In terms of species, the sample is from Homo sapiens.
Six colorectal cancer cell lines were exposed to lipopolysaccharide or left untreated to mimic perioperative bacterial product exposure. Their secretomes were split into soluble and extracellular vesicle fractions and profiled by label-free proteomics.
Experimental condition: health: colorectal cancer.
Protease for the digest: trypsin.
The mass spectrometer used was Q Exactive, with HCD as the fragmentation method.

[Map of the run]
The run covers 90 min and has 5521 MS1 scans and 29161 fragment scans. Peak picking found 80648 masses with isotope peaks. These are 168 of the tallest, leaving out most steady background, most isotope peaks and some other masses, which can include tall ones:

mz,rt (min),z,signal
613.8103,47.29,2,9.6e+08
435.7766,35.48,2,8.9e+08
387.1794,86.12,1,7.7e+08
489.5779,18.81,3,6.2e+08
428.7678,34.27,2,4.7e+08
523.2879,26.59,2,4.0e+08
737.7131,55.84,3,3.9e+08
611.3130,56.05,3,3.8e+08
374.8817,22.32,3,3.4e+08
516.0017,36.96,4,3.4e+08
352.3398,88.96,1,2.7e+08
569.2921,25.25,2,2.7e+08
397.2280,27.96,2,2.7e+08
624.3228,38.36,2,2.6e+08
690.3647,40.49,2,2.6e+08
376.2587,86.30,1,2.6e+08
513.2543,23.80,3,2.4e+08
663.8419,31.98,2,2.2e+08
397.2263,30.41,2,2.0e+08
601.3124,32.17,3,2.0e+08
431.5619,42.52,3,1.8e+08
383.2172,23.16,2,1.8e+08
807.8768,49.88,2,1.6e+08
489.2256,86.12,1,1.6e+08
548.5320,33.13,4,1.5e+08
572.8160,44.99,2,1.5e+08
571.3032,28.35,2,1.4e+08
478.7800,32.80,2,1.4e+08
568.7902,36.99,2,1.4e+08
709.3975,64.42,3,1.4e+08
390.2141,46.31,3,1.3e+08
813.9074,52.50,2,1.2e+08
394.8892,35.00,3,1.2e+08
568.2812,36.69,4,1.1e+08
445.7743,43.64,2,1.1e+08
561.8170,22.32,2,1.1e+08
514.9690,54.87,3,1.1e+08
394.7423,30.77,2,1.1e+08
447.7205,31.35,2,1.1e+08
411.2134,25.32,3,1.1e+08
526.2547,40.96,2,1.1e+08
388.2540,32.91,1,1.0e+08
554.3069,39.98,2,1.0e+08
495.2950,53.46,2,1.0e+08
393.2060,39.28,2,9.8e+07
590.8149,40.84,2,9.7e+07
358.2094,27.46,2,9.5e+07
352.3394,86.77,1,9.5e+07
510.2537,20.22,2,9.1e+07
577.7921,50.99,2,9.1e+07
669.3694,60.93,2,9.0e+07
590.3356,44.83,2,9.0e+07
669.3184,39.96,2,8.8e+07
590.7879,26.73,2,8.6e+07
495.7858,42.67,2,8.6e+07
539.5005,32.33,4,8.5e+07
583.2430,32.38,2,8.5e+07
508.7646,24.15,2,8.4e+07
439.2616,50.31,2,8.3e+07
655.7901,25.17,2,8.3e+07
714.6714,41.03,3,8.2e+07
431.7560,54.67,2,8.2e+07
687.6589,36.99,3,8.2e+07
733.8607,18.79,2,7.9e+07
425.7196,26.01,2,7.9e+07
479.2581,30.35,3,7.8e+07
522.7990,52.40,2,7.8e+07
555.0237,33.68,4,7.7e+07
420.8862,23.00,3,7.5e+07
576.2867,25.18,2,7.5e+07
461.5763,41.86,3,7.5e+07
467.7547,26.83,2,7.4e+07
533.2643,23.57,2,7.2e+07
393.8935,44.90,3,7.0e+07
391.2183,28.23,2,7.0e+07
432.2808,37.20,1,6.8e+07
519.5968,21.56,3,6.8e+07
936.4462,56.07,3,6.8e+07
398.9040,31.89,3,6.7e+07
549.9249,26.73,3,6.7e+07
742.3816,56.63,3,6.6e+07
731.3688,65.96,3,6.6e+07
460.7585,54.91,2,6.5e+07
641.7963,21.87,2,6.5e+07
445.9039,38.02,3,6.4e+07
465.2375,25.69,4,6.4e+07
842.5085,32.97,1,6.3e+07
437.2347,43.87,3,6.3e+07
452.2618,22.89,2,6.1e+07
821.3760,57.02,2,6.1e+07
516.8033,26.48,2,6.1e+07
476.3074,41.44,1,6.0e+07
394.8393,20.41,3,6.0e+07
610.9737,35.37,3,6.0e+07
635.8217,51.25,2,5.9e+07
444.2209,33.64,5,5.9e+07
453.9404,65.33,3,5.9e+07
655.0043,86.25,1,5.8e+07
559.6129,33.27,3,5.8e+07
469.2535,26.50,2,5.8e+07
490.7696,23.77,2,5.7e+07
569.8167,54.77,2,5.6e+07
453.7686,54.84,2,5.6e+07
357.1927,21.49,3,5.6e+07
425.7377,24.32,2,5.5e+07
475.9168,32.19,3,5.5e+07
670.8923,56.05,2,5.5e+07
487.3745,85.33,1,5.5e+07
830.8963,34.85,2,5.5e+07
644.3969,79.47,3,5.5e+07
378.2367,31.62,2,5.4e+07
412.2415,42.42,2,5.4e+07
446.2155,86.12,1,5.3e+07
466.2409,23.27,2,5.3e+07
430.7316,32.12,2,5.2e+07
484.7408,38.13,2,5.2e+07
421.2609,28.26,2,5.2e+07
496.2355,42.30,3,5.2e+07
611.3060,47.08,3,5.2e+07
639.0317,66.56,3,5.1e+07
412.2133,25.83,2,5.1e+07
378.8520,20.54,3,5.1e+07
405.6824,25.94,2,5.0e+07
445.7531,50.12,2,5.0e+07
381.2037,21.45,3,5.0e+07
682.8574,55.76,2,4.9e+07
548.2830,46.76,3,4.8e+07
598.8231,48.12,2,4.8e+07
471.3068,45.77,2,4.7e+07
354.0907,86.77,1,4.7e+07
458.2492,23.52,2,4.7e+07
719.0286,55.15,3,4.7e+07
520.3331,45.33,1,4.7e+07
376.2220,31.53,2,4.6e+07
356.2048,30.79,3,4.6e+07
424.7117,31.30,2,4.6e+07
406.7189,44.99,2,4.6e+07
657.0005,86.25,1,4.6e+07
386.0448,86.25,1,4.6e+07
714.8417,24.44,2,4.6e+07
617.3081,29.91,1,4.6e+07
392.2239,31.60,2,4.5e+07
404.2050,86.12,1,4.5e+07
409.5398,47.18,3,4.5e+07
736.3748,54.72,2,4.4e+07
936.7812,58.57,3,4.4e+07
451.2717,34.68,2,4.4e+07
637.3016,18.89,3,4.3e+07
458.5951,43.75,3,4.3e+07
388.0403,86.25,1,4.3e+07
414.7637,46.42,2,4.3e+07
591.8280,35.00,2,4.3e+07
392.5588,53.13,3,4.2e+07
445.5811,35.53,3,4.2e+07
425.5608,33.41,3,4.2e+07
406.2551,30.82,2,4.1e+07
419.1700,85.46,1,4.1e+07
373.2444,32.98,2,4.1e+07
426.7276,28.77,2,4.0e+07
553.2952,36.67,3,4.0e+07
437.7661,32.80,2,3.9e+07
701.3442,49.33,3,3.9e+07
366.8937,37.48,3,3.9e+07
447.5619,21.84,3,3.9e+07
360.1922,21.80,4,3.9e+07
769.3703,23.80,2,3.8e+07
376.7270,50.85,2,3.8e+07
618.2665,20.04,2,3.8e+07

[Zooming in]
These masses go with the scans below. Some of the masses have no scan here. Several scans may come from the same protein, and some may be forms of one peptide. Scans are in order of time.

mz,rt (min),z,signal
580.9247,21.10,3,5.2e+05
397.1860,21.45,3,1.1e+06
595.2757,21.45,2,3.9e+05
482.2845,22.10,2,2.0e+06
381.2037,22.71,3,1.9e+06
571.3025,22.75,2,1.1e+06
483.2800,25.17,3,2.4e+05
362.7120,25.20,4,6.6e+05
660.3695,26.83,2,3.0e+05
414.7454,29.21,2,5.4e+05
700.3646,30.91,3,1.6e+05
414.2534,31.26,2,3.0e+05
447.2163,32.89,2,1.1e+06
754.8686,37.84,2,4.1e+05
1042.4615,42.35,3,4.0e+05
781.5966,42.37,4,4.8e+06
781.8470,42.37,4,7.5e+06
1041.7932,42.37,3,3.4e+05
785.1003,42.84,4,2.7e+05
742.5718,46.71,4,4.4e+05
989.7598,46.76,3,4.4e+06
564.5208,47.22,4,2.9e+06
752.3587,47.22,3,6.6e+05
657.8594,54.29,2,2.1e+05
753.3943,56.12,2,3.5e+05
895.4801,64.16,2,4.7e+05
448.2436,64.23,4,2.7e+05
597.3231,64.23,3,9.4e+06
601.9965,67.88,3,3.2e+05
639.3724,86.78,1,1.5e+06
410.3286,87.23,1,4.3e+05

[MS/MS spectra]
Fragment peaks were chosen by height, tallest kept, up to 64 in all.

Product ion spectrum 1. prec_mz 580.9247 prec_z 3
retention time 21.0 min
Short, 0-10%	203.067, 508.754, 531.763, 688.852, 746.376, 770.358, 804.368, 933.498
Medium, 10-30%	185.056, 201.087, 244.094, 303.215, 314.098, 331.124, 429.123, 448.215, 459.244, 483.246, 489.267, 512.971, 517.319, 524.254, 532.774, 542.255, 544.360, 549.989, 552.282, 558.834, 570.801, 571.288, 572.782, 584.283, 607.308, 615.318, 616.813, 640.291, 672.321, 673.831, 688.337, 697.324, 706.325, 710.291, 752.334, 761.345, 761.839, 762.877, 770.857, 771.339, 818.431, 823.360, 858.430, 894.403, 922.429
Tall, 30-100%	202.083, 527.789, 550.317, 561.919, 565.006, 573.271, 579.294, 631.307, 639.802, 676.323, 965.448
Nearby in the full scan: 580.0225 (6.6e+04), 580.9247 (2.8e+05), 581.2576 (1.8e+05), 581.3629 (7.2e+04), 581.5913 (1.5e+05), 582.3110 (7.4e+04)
Top hit: SNEDQSM[Oxidation]GNW[Dioxidation]QIKR
Confidence: 40%
Also possible: something else [60%]
Marked peaks: b2-17 185.06 | b2 202.08 | y2 303.22 | b3-17 314.10 | b3 331.12 | b4-17 429.12 | y4 544.36 | y9-64(2+) 552.28 | y9(2+) 584.28 | y10-17(2+) 639.80 | y11-17(2+) 697.32 | y12-18(2+) 761.35 | y12-17(2+) 761.84 | y12(2+) 770.36 | y12(2+) 13C 770.86 | y7 933.50

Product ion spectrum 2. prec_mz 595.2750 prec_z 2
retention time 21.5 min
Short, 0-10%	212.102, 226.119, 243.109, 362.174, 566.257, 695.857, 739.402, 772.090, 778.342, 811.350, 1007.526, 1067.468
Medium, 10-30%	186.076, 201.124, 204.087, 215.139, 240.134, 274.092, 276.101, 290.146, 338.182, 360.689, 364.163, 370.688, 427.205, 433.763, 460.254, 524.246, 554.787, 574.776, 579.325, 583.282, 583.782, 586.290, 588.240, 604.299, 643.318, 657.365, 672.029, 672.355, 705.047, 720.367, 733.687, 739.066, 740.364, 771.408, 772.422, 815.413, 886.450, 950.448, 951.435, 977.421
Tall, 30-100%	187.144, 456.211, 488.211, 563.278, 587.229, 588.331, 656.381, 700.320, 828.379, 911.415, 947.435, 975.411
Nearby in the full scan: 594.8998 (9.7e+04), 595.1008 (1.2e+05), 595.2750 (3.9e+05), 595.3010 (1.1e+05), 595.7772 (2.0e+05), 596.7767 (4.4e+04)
Top hit: TIM[Oxidation]QLC[Carbamidomethyl]HDR
Confidence: 99%
Marked peaks: a2 187.14 | b2 215.14 | y2 290.15 | b3 362.17 | y3 427.21 | y7-64(2+) 456.21 | y7(2+) 488.21 | parent-64(2+) 563.28 | b5-17 586.29 | y5 700.32 | y6-17 811.35 | y6 828.38 | y7-64 911.42 | b8-64 951.44 | y7 975.41

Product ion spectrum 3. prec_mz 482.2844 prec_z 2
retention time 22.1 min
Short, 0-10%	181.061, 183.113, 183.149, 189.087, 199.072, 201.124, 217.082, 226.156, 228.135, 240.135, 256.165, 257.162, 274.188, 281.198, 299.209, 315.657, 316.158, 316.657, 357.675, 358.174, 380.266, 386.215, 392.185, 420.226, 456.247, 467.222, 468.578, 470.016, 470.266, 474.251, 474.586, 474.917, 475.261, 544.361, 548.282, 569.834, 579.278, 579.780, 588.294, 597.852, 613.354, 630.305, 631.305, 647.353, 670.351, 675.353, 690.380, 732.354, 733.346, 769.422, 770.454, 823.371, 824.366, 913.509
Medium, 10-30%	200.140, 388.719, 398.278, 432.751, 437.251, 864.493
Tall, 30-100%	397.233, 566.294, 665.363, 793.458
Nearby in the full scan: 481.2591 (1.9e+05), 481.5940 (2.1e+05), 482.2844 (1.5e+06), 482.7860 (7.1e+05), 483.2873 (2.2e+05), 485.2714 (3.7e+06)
Top hit: VAKVEYVR
Confidence: 99%
Marked peaks: AK internal 200.14 | y2-17 257.16 | y2 274.19 | b3-18 281.20 | b3 299.21 | b4-18 380.27 | y6-17(2+) 388.72 | VEY internal 392.19 | y6(2+) 397.23 | b4 398.28 | y3-17 420.23 | y7(2+) 432.75 | y3 437.25 | y4-18 548.28 | y4 566.29 | y5-18 647.35 | y5 665.36 | b6 690.38 | y6 793.46 | y7 864.49

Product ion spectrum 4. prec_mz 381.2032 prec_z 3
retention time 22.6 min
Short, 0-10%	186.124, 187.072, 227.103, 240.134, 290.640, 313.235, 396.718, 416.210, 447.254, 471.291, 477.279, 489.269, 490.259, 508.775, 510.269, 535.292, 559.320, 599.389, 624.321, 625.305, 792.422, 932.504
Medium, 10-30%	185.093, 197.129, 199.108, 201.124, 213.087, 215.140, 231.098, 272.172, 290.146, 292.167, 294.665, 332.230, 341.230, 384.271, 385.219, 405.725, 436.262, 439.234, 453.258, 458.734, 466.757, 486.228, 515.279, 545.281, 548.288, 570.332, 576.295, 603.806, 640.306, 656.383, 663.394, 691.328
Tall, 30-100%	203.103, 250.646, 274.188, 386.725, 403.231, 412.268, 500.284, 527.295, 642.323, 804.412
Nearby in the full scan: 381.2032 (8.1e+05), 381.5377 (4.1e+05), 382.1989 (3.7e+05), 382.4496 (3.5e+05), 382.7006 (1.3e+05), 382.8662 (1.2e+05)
Top hit: RLAADDPEVR
Confidence: 99%
Marked peaks: DP-28 internal 185.09 | AD internal 187.07 | PE-28 internal 199.11 | DP internal 213.09 | PE internal 227.10 | y4(2+) 250.65 | y2 274.19 | a3 313.24 | b3 341.23 | a4 384.27 | y3-18 385.22 | y3 403.23 | b4 412.27 | y4 500.28 | b5-17 510.27 | b5 527.30 | b6 642.32

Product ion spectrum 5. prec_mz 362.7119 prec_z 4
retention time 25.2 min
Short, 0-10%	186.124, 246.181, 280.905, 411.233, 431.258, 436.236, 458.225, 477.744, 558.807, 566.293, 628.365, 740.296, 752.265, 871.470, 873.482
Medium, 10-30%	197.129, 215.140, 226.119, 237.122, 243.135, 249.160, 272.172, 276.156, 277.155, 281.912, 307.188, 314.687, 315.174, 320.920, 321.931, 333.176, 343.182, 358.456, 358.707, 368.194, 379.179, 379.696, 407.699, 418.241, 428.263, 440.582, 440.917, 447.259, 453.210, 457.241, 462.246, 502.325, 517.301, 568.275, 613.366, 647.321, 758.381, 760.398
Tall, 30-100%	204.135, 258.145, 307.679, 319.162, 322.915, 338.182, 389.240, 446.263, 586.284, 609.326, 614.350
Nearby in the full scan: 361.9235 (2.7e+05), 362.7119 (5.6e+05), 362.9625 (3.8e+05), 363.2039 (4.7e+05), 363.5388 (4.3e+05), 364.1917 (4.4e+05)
Top hit: KTYRPELIKDGK
Confidence: 90%
Marked peaks: y2-18 186.12 | y2 204.14 | b5-18(2+) 314.69 | b5-17(2+) 315.17 | y3 319.16 | parent-17(4+) 358.46 | parent-17(4+) 13C 358.71 | b6-17(2+) 379.70 | b7-17(2+) 436.24 | y11(3+) 440.58 | y11(3+) 13C 440.92 | y4 447.26 | b10-17(2+) 614.35 | b5-18 628.37 | b6-17 758.38 | b7-17 871.47

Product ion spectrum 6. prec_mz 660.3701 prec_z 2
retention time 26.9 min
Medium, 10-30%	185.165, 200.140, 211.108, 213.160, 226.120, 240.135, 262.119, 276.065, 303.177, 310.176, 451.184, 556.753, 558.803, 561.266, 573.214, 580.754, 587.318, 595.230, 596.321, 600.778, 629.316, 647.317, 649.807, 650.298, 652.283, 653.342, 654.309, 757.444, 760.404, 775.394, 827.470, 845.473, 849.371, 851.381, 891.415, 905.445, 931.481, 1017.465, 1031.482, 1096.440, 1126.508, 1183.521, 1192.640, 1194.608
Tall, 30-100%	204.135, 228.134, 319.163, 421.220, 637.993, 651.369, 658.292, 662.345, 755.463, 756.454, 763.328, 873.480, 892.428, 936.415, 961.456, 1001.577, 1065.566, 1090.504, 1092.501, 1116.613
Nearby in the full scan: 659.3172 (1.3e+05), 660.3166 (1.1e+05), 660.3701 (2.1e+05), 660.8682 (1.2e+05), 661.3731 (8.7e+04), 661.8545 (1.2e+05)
Top hit: TYRPELIKDGK
Confidence: 99%
Marked peaks: y2 204.14 | y3 319.16 | b3 421.22 | b9(2+) 558.80 | b10(2+) 587.32 | b5-18 629.32 | b5 647.32 | parent-18(2+) 651.37 | b6 760.40 | b7 873.48 | b8 1001.58 | b9 1116.61

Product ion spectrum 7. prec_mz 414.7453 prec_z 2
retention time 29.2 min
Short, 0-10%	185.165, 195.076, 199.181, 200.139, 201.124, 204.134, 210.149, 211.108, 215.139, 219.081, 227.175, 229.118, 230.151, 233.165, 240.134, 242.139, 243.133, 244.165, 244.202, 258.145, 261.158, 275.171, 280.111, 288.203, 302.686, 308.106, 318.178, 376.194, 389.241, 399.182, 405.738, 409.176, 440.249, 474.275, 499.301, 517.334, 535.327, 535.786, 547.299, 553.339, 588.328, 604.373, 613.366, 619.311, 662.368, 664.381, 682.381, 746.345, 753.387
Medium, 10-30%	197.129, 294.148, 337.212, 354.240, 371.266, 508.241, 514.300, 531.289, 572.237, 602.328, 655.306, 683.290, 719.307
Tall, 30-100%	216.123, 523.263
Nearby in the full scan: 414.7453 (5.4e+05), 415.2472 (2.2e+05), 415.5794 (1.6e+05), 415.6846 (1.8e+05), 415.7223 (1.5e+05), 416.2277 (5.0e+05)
Top hit: [Gln->pyro-Glu]-QLSKLEK
Confidence: 90%
Marked peaks: a2 197.13 | y2-18 258.15 | b3-18 294.15 | y5(2+) 302.69 | y3 389.24 | parent-18(2+) 405.74 | b4 440.25 | y4 517.33 | b5-18 535.33 | b5 553.34 | y5 604.37 | b6 682.38

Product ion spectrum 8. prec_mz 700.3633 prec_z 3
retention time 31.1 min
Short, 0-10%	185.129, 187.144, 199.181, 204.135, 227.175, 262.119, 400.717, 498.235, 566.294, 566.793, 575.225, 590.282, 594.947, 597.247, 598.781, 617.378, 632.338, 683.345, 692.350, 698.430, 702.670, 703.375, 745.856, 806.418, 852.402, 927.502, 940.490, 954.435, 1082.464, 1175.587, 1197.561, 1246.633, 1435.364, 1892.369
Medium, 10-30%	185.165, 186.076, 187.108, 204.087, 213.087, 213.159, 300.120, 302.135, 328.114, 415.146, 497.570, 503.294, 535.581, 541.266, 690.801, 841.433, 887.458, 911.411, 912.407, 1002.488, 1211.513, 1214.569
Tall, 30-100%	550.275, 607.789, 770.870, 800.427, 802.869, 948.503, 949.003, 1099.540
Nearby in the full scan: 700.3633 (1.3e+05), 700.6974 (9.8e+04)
Top hit: PGQFIRSVDPDSPAEASGLR
Confidence: 90%
Marked peaks: PDS internal 300.12 | SVD internal 302.14 | DPD internal 328.11 | y8(2+) 400.72 | DPDS internal 415.15 | y5 503.29 | y11-18(2+) 541.27 | y11(2+) 550.28 | y12-18(2+) 598.78 | y12(2+) 607.79 | y6 632.34 | y7 703.38 | y8 800.43 | y9 887.46 | y10 1002.49 | y11 1099.54 | y12 1214.57

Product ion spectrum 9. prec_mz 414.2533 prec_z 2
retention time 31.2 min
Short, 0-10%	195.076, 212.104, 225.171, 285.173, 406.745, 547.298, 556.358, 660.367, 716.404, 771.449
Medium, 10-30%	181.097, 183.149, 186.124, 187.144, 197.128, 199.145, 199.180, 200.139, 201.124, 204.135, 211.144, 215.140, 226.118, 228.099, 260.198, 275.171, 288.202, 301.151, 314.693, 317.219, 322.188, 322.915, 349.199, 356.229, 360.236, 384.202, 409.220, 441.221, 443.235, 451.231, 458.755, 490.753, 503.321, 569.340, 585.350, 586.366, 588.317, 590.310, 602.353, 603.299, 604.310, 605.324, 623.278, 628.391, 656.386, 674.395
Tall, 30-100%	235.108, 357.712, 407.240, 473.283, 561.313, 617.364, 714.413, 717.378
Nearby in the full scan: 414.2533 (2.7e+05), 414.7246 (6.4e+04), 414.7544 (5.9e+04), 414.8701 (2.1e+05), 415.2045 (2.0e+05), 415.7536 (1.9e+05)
Top hit: LPNSVLGK
Confidence: 65%
Also possible: something else [35%]
Marked peaks: a2 183.15 | y2-18 186.12 | y2 204.14 | b2 211.14 | NSV internal 301.15 | y3 317.22 | y7-17(2+) 349.20 | y7(2+) 357.71 | y5 503.32 | y6 617.36 | y7 714.41

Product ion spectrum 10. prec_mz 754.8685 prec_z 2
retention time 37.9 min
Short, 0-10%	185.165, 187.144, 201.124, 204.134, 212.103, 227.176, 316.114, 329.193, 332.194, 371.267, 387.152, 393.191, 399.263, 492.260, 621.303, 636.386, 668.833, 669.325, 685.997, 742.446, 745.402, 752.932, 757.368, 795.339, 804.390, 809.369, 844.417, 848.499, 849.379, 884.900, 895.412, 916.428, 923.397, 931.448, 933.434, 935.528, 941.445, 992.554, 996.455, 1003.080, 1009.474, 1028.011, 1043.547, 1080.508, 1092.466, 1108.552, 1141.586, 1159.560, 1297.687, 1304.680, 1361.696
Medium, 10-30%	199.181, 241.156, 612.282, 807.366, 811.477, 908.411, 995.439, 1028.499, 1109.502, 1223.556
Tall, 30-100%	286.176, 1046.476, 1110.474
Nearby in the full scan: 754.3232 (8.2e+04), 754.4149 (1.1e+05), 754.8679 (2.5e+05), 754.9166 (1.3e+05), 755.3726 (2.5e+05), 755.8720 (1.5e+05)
Top hit: TALIN[Deamidated]STGEEVAM[Oxidation]R
Confidence: 99%
Marked peaks: LI-28 internal 199.18 | LI internal 227.18 | b3 286.18 | GEE internal 316.11 | y3-64 329.19 | a4 371.27 | y3 393.19 | b4 399.26 | y4 492.26 | y11(2+) 612.28 | y5 621.30 | y7 807.37 | y8-64 844.42 | y8 908.41 | y9-64 931.45 | y9 995.44 | y10-64 1046.48 | y10-18 1092.47 | y10 1110.47 | y11-64 1159.56 | y11 1223.56

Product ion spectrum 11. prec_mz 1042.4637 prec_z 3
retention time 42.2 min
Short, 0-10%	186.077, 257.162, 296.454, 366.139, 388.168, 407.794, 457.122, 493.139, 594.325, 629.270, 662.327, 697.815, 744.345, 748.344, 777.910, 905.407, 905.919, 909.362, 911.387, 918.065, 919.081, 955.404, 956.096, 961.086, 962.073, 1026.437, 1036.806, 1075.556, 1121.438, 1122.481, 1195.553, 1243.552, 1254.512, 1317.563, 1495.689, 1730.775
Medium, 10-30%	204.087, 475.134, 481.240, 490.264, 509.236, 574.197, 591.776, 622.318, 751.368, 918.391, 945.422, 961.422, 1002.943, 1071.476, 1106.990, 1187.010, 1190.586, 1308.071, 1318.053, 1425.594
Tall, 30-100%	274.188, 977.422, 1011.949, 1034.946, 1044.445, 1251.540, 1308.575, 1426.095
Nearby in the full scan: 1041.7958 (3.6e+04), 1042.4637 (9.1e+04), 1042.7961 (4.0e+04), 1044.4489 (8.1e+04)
Top hit: LEEHLEC[Carbamidomethyl]AC[Carbamidomethyl]ATTSLNPDYREEDTDVR selected as M+2
Confidence: 90%
Marked peaks: y2-17 257.16 | y2 274.19 | a4 481.24 | y4 490.26 | b4 509.24 | y9(2+) 591.78 | a5 594.33 | b5 622.32 | y11(2+) 697.82 | b6 751.37 | y15(2+) 905.41 | b7 911.39 | y23(3+) 918.07 | y24(3+) 961.09 | y24(3+) 13C 961.42 | b18-17(2+) 1044.45 | y18(2+) 1071.48 | y19(2+) 1106.99 | b19-17(2+) 1122.48 | y20(2+) 1187.01 | y21(2+) 1251.54 | y22(2+) 1308.07 | y22(2+) 13C 1308.58 | b22(2+) 1317.56 | b22(2+) 13C 1318.05 | b24(2+) 1425.59 | b24(2+) 13C 1426.10

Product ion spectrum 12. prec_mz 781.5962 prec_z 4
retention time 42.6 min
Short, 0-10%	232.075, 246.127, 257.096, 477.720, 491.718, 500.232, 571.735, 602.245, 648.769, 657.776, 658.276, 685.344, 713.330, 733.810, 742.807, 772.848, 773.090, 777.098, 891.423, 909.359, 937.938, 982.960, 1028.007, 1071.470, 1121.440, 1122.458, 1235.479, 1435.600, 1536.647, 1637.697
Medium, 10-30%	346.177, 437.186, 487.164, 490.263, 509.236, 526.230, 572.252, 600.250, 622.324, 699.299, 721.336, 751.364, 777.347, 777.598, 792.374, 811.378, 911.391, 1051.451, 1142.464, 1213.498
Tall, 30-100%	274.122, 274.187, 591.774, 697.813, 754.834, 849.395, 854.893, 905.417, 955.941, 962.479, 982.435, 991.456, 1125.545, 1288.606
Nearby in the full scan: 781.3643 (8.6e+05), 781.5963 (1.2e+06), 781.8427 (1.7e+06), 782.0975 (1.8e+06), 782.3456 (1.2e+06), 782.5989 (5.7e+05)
Top hit: LEEHLEC[Carbamidomethyl]AC[Carbamidomethyl]ATTSLNPDYREEDTDVR
Confidence: 99%
Marked peaks: C[Carbamidomethyl]A internal 232.08 | y2 274.19 | y4 490.26 | b8(2+) 491.72 | b4 509.24 | b9(2+) 571.74 | y9(2+) 591.77 | b5 622.32 | b11-18(2+) 648.77 | b11(2+) 657.78 | b11(2+) 13C 658.28 | y11(2+) 697.81 | b12-18(2+) 699.30 | b13-18(2+) 742.81 | b6 751.36 | y12(2+) 754.83 | parent-18(4+) 777.10 | parent-17(4+) 777.35 | parent-17(4+) 13C 777.60 | y13(2+) 811.38 | y14(2+) 854.89 | y15(2+) 905.42 | b7 911.39 | y16(2+) 955.94 | b8 982.44 | y17(2+) 991.46 | y18(2+) 1071.47 | b9 1142.46 | b10 1213.50

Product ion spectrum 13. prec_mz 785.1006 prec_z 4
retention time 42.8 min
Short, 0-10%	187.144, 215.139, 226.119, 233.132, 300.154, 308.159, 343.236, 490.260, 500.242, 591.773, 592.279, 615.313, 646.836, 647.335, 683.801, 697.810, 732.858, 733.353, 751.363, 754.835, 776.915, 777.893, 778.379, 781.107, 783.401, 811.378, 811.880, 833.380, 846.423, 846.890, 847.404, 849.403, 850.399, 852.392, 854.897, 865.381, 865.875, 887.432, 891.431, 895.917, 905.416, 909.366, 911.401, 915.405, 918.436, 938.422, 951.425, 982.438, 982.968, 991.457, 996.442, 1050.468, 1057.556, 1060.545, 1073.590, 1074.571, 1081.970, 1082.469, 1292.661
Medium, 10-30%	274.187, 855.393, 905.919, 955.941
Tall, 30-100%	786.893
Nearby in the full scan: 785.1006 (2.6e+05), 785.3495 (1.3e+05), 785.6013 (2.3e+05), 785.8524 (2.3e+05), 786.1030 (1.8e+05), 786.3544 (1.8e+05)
Top hit: LEEHLEC[Propionamide]AC[Carbamidomethyl]ATTSLNPDYREEDTDVR
Confidence: 40%
Also possible: something else [60%]
Marked peaks: a2 215.14 | y2 274.19 | y4 490.26 | y9(2+) 591.77 | y9(2+) 13C 592.28 | y11(2+) 697.81 | b6-18 733.35 | b6 751.36 | y12(2+) 754.84 | y13(2+) 811.38 | y13(2+) 13C 811.88 | y14(2+) 854.90 | y14(2+) 13C 855.39 | y15(2+) 905.42 | y15(2+) 13C 905.92 | y16(2+) 955.94 | y17(2+) 991.46 | b8 996.44

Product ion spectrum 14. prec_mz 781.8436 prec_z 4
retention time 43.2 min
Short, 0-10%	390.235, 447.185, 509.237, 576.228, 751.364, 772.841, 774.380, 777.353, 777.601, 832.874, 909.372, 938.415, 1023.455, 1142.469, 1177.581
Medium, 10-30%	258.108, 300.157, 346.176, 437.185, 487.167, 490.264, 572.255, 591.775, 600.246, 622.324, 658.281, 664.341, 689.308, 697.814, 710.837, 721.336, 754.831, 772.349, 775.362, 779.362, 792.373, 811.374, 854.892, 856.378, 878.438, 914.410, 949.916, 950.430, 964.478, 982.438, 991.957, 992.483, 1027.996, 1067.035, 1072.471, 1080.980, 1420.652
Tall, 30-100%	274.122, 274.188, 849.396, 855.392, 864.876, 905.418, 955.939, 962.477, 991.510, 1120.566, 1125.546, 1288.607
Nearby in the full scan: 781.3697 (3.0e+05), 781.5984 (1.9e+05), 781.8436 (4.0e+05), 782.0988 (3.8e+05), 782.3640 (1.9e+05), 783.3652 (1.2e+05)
Top hit: LEEHLEC[Carbamidomethyl]AC[Carbamidomethyl]ATTSLNPDYREEDTDVR selected as M+1
Confidence: 99%
Marked peaks: y2 274.19 | y4 490.26 | b4 509.24 | y9(2+) 591.78 | b5 622.32 | y11-17(2+) 689.31 | y11(2+) 697.81 | b6 751.36 | y12(2+) 754.83 | parent-17(4+) 777.35 | parent-17(4+) 13C 777.60 | y13(2+) 811.37 | y14(2+) 854.89 | y14(2+) 13C 855.39 | b15-18(2+) 856.38 | y15(2+) 905.42 | y16(2+) 955.94 | b8 982.44 | b9 1142.47

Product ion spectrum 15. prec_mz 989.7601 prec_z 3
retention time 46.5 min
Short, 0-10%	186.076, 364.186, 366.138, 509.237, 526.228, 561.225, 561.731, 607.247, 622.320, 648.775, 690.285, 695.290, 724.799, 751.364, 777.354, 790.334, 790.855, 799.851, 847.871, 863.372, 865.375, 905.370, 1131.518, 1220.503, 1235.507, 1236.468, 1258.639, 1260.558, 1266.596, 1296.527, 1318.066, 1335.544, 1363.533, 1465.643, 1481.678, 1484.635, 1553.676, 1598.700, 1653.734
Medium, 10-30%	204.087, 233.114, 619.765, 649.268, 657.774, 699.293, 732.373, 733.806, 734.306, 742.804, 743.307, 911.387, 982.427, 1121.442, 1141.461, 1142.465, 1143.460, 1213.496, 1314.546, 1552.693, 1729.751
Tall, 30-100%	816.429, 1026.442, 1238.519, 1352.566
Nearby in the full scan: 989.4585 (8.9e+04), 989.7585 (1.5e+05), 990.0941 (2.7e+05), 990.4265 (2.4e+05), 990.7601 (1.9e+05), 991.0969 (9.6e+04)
Against scan 12, this peptide measures about 156.10 Da lighter. Recurring here: that scan's b4, b5, b6, b7, b8, b9, b10 and b11(2+). Shifted by that mass, divided by the ion's charge: that scan's y11(2+) to 619.77 (y10(2+) here).
Top hit: LEEHLEC[Carbamidomethyl]AC[Carbamidomethyl]ATTSLNPDYREEDTDV
Confidence: 99%
Marked peaks: y2 233.11 | b4 509.24 | b10(2+) 607.25 | y10(2+) 619.77 | b5 622.32 | b11-18(2+) 648.78 | b11(2+) 657.77 | b12-18(2+) 699.29 | y12-17(2+) 724.80 | b13-18(2+) 742.80 | b13-18(2+) 13C 743.31 | b6 751.36 | PDYREE internal 790.33 | y7 863.37 | b15(2+) 865.38 | b7 911.39 | b8 982.43 | y8 1026.44 | y9 1141.46 | b9 1142.47 | b9 13C 1143.46 | b10 1213.50 | y10-18 1220.50 | y10 1238.52 | b11-18 1296.53 | b11 1314.55 | y11-17 1335.54 | y11 1352.57 | y12 1465.64 | b13-18 1484.64 | y13 1552.69 | y14 1653.73 | b15 1729.75

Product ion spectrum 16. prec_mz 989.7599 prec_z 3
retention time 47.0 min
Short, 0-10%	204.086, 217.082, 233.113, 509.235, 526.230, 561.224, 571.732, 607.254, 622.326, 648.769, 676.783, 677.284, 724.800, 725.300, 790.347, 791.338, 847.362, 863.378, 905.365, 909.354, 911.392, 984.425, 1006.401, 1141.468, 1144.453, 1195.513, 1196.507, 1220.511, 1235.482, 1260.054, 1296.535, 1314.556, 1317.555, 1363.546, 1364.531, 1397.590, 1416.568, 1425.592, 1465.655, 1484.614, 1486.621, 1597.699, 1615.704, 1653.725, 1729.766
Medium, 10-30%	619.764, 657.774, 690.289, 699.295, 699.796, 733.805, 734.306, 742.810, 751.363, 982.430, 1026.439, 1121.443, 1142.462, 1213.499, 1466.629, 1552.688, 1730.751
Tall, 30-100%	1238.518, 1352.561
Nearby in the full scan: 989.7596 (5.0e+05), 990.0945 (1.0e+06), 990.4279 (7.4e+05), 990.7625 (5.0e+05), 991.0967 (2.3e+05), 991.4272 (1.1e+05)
The same precursor as scan 15. Shared peaks include that scan's y8, y9, y10, y10(2+), y11, y12, y13 and y14.
Top hit: LEEHLEC[Carbamidomethyl]AC[Carbamidomethyl]ATTSLNPDYREEDTDV
Confidence: 99%
Marked peaks: DT internal 217.08 | y2 233.11 | b4 509.24 | b9(2+) 571.73 | b10(2+) 607.25 | y10(2+) 619.76 | b5 622.33 | b11-18(2+) 648.77 | b11(2+) 657.77 | y11(2+) 676.78 | y11(2+) 13C 677.28 | b12-18(2+) 699.30 | b12-18(2+) 13C 699.80 | b13-18(2+) 742.81 | b6 751.36 | y7 863.38 | b7 911.39 | b8 982.43 | y17-18(2+) 984.43 | y8 1026.44 | y9 1141.47 | b9 1142.46 | b20(2+) 1195.51 | b10 1213.50 | y10-18 1220.51 | y10 1238.52 | b21(2+) 1260.05 | b11-18 1296.54 | b11 1314.56 | b22(2+) 1317.56 | y11 1352.56 | b12-18 1397.59 | b24(2+) 1425.59 | y12 1465.66 | b13-18 1484.61 | y13 1552.69 | b14-18 1597.70 | b14 1615.70 | y14 1653.73 | b15 1729.77

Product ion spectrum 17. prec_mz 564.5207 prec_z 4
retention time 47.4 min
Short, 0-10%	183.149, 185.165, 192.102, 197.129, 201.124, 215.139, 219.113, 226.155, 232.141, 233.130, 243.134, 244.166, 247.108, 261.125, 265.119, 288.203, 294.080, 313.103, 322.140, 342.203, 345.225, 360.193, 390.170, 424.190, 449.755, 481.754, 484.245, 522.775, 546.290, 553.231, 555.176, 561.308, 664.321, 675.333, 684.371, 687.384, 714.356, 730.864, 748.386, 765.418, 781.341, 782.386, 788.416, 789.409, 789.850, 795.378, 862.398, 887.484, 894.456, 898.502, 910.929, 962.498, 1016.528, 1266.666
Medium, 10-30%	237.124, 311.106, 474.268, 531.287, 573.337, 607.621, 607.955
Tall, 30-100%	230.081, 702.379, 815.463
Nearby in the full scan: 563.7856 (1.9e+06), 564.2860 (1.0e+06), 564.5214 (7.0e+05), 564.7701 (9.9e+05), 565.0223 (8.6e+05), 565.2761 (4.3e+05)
Top hit: TYGLPC[Carbamidomethyl]HC[Carbamidomethyl]PFKEGTYSLPK
Confidence: 99%
Marked peaks: y2-18 226.16 | a2 237.12 | y2 244.17 | b2-18 247.11 | b2 265.12 | b3 322.14 | y15(3+) 607.62 | y15(3+) 13C 607.96 | y17(3+) 664.32 | y7-17 748.39 | y7 765.42 | y13(2+) 782.39 | y14(2+) 862.40 | y8 894.46 | y15(2+) 910.93 | y11 1266.67
Another precursor seems to contribute: YM[Oxidation]LEVEIGR, charge 2, m/z 563.28; its peaks: y2 232.14 | b2 311.11 | y3 345.23 | b3 424.19 | y4 474.27 | b4 553.23 | y5 573.34 | y6 702.38 | b6 781.34 | y7 815.46 | y8 962.50

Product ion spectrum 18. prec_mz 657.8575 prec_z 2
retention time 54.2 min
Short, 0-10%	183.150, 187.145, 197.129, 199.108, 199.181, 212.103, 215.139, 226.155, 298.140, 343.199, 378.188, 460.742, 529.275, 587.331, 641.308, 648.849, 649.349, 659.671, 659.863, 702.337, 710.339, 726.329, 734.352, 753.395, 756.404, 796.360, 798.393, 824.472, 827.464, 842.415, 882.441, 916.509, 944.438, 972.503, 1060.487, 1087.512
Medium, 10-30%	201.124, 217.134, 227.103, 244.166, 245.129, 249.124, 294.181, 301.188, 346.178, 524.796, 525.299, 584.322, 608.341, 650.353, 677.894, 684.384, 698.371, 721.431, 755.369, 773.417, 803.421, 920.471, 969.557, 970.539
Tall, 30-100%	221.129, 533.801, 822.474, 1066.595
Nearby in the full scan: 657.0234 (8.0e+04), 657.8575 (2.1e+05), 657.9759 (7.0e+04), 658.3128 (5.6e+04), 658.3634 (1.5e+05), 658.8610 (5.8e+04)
Top hit: FTPFTLGKEFK
Confidence: 99%
Marked peaks: TL-28 internal 187.15 | TL-18 internal 197.13 | TP internal 199.11 | TL internal 215.14 | PF-28 internal 217.13 | a2 221.13 | PF internal 245.13 | b2 249.12 | y2 294.18 | b3 346.18 | y9-18(2+) 524.80 | y9-18(2+) 13C 525.30 | y9(2+) 533.80 | y10(2+) 584.32 | y5 608.34 | parent-18(2+) 648.85 | parent-17(2+) 649.35 | y6 721.43 | y7 822.47 | y9 1066.60

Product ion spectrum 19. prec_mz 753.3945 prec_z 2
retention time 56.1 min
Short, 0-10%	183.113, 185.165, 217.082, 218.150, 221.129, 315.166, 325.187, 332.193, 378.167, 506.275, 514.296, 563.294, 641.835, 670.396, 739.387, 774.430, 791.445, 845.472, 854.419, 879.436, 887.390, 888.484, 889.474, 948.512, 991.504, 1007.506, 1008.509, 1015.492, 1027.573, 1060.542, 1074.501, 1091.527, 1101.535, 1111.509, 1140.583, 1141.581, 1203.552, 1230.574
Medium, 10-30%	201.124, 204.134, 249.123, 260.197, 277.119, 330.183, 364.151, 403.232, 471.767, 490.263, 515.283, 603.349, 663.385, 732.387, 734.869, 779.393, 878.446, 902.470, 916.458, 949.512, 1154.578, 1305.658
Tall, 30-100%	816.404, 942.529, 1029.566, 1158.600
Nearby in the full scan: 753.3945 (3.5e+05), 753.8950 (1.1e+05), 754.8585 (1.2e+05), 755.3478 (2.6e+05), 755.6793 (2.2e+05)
Top hit: VTFESPLELSAQGK
Confidence: 99%
Marked peaks: b2-18 183.11 | b2 201.12 | y2 204.13 | ES internal 217.08 | TF-28 internal 221.13 | TF internal 249.12 | FE internal 277.12 | y3-17 315.17 | b3-18 330.18 | y3 332.19 | FES internal 364.15 | TFE internal 378.17 | y4 403.23 | y9(2+) 471.77 | y5 490.26 | y10-18(2+) 506.28 | y10(2+) 515.28 | y6 603.35 | y7 732.39 | y8 845.47 | y9 942.53 | y10 1029.57 | y11-18 1140.58 | y11-17 1141.58 | y11 1158.60 | y12 1305.66

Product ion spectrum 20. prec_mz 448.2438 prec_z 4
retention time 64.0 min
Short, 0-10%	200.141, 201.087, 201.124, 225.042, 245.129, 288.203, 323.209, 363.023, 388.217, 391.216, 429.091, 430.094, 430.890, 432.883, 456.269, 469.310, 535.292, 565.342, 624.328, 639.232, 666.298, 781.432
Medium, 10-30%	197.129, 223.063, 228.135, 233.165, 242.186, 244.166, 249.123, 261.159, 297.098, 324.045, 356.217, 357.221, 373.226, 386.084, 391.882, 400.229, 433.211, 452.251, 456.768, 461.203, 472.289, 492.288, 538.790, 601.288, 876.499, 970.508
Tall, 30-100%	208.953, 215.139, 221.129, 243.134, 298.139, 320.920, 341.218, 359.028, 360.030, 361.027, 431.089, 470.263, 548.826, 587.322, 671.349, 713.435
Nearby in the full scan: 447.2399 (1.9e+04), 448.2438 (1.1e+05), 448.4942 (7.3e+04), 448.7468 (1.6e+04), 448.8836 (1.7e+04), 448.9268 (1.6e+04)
Top hit: IEINFPAEYPFKPPK
Confidence: 99%
Marked peaks: a2 215.14 | b2 243.13 | y2 244.17 | PAE internal 298.14 | y3-18 323.21 | y3 341.22 | b3 356.22 | y6(2+) 357.22 | PFK internal 373.23 | y10(3+) 391.88 | b4-18 452.25 | PAEY internal 461.20 | y4 469.31 | b4 470.26 | y9(2+) 538.79 | y10(2+) 587.32 | y6 713.44 | y7 876.50

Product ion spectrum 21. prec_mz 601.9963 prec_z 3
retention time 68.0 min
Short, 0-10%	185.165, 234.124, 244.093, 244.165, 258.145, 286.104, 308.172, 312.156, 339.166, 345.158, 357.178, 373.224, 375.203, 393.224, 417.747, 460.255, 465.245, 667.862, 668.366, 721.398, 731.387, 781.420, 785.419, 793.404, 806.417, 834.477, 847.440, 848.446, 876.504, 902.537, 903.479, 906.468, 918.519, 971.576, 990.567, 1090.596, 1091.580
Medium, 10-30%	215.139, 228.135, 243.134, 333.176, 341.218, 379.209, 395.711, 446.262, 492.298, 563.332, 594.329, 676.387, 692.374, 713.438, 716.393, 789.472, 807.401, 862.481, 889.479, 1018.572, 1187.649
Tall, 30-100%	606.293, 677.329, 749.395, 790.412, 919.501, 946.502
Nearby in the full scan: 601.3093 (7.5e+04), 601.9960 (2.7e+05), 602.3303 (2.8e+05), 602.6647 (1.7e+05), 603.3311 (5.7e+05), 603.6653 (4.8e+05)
Against scan 20, this peptide measures about 14.02 Da heavier. Shared peaks include scan 20's b2, y2, y3, y6 and y7. Moved by the same mass, divided by the ion's charge: scan 20's y10(2+) to 594.33.
Top hit: IEINFPAE[Methyl]YPFKPPK
Confidence: 90%
Marked peaks: a2 215.14 | b2 243.13 | y2 244.17 | y3 341.22 | y10(2+) 594.33 | y11(2+) 667.86 | y11(2+) 13C 668.37 | y6 713.44 | y13(2+) 781.42 | b7 785.42 | y7 876.50 | y9 1090.60 | y10 1187.65

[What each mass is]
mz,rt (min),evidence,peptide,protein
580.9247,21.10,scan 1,SNEDQSM[Oxidation]GNW[Dioxidation]QIKR (only a guess),"LMNA, if the peptide is right"
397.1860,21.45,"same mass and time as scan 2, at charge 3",TIM[Oxidation]QLC[Carbamidomethyl]HDR,POLR2E
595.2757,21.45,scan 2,TIM[Oxidation]QLC[Carbamidomethyl]HDR,POLR2E
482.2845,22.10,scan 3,VAKVEYVR,PDGFA
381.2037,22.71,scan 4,RLAADDPEVR,EFNA1
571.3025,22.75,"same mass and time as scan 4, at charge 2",RLAADDPEVR,EFNA1
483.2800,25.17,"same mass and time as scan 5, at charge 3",KTYRPELIKDGK,DTD1
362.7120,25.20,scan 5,KTYRPELIKDGK,DTD1
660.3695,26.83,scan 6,TYRPELIKDGK,DTD1
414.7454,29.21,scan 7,[Gln->pyro-Glu]-QLSKLEK,DTD1
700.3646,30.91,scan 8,PGQFIRSVDPDSPAEASGLR,NHERF1
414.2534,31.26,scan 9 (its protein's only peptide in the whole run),LPNSVLGK (uncertain),"EHD3 (or a close relative), if the peptide is right (rests on one peptide)"
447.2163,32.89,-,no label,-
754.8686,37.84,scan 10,TALIN[Deamidated]STGEEVAM[Oxidation]R,LMNA
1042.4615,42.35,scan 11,LEEHLEC[Carbamidomethyl]AC[Carbamidomethyl]ATTSLNPDYREEDTDVR selected as M+2,a variant or close relative of PDGFA
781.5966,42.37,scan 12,LEEHLEC[Carbamidomethyl]AC[Carbamidomethyl]ATTSLNPDYREEDTDVR,a variant or close relative of PDGFA
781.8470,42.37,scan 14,LEEHLEC[Carbamidomethyl]AC[Carbamidomethyl]ATTSLNPDYREEDTDVR selected as M+1,a variant or close relative of PDGFA
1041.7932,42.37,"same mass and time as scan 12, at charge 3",LEEHLEC[Carbamidomethyl]AC[Carbamidomethyl]ATTSLNPDYREEDTDVR,a variant or close relative of PDGFA
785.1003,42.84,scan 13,LEEHLEC[Propionamide]AC[Carbamidomethyl]ATTSLNPDYREEDTDVR (only a guess),"a variant or close relative of PDGFA, if the peptide is right"
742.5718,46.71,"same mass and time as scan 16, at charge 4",LEEHLEC[Carbamidomethyl]AC[Carbamidomethyl]ATTSLNPDYREEDTDV,a variant or close relative of PDGFA
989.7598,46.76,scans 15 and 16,LEEHLEC[Carbamidomethyl]AC[Carbamidomethyl]ATTSLNPDYREEDTDV,a variant or close relative of PDGFA
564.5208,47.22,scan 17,TYGLPC[Carbamidomethyl]HC[Carbamidomethyl]PFKEGTYSLPK,GM2A
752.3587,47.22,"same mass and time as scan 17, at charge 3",TYGLPC[Carbamidomethyl]HC[Carbamidomethyl]PFKEGTYSLPK,GM2A
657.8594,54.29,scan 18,FTPFTLGKEFK,EFNA1
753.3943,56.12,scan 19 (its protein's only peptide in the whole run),VTFESPLELSAQGK,NSMF (rests on one peptide)
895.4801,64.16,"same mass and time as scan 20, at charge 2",IEINFPAEYPFKPPK,UBE2L3
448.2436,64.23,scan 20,IEINFPAEYPFKPPK,UBE2L3
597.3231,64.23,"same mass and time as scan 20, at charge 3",IEINFPAEYPFKPPK,UBE2L3
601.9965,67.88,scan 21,IEINFPAE[Methyl]YPFKPPK,UBE2L3
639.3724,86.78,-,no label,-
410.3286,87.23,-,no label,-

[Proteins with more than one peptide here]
- Scans 3, 11, 12, 14, 15 and 16: 3 peptides of Platelet-derived growth factor subunit A (PDGFA, P04085) or of its close relatives. Scan 13 may belong here too.
- Scans 4 and 18: 2 peptides of Ephrin-A1 (EFNA1, P20827). These scans cover residues 111-121 and 165-174 of its 205 residues.
- Scans 5, 6 and 7: 3 peptides of D-aminoacyl-tRNA deacylase 1 (DTD1, Q8TEA8). These scans cover residues 115-126 and 159-165 of its 209 residues.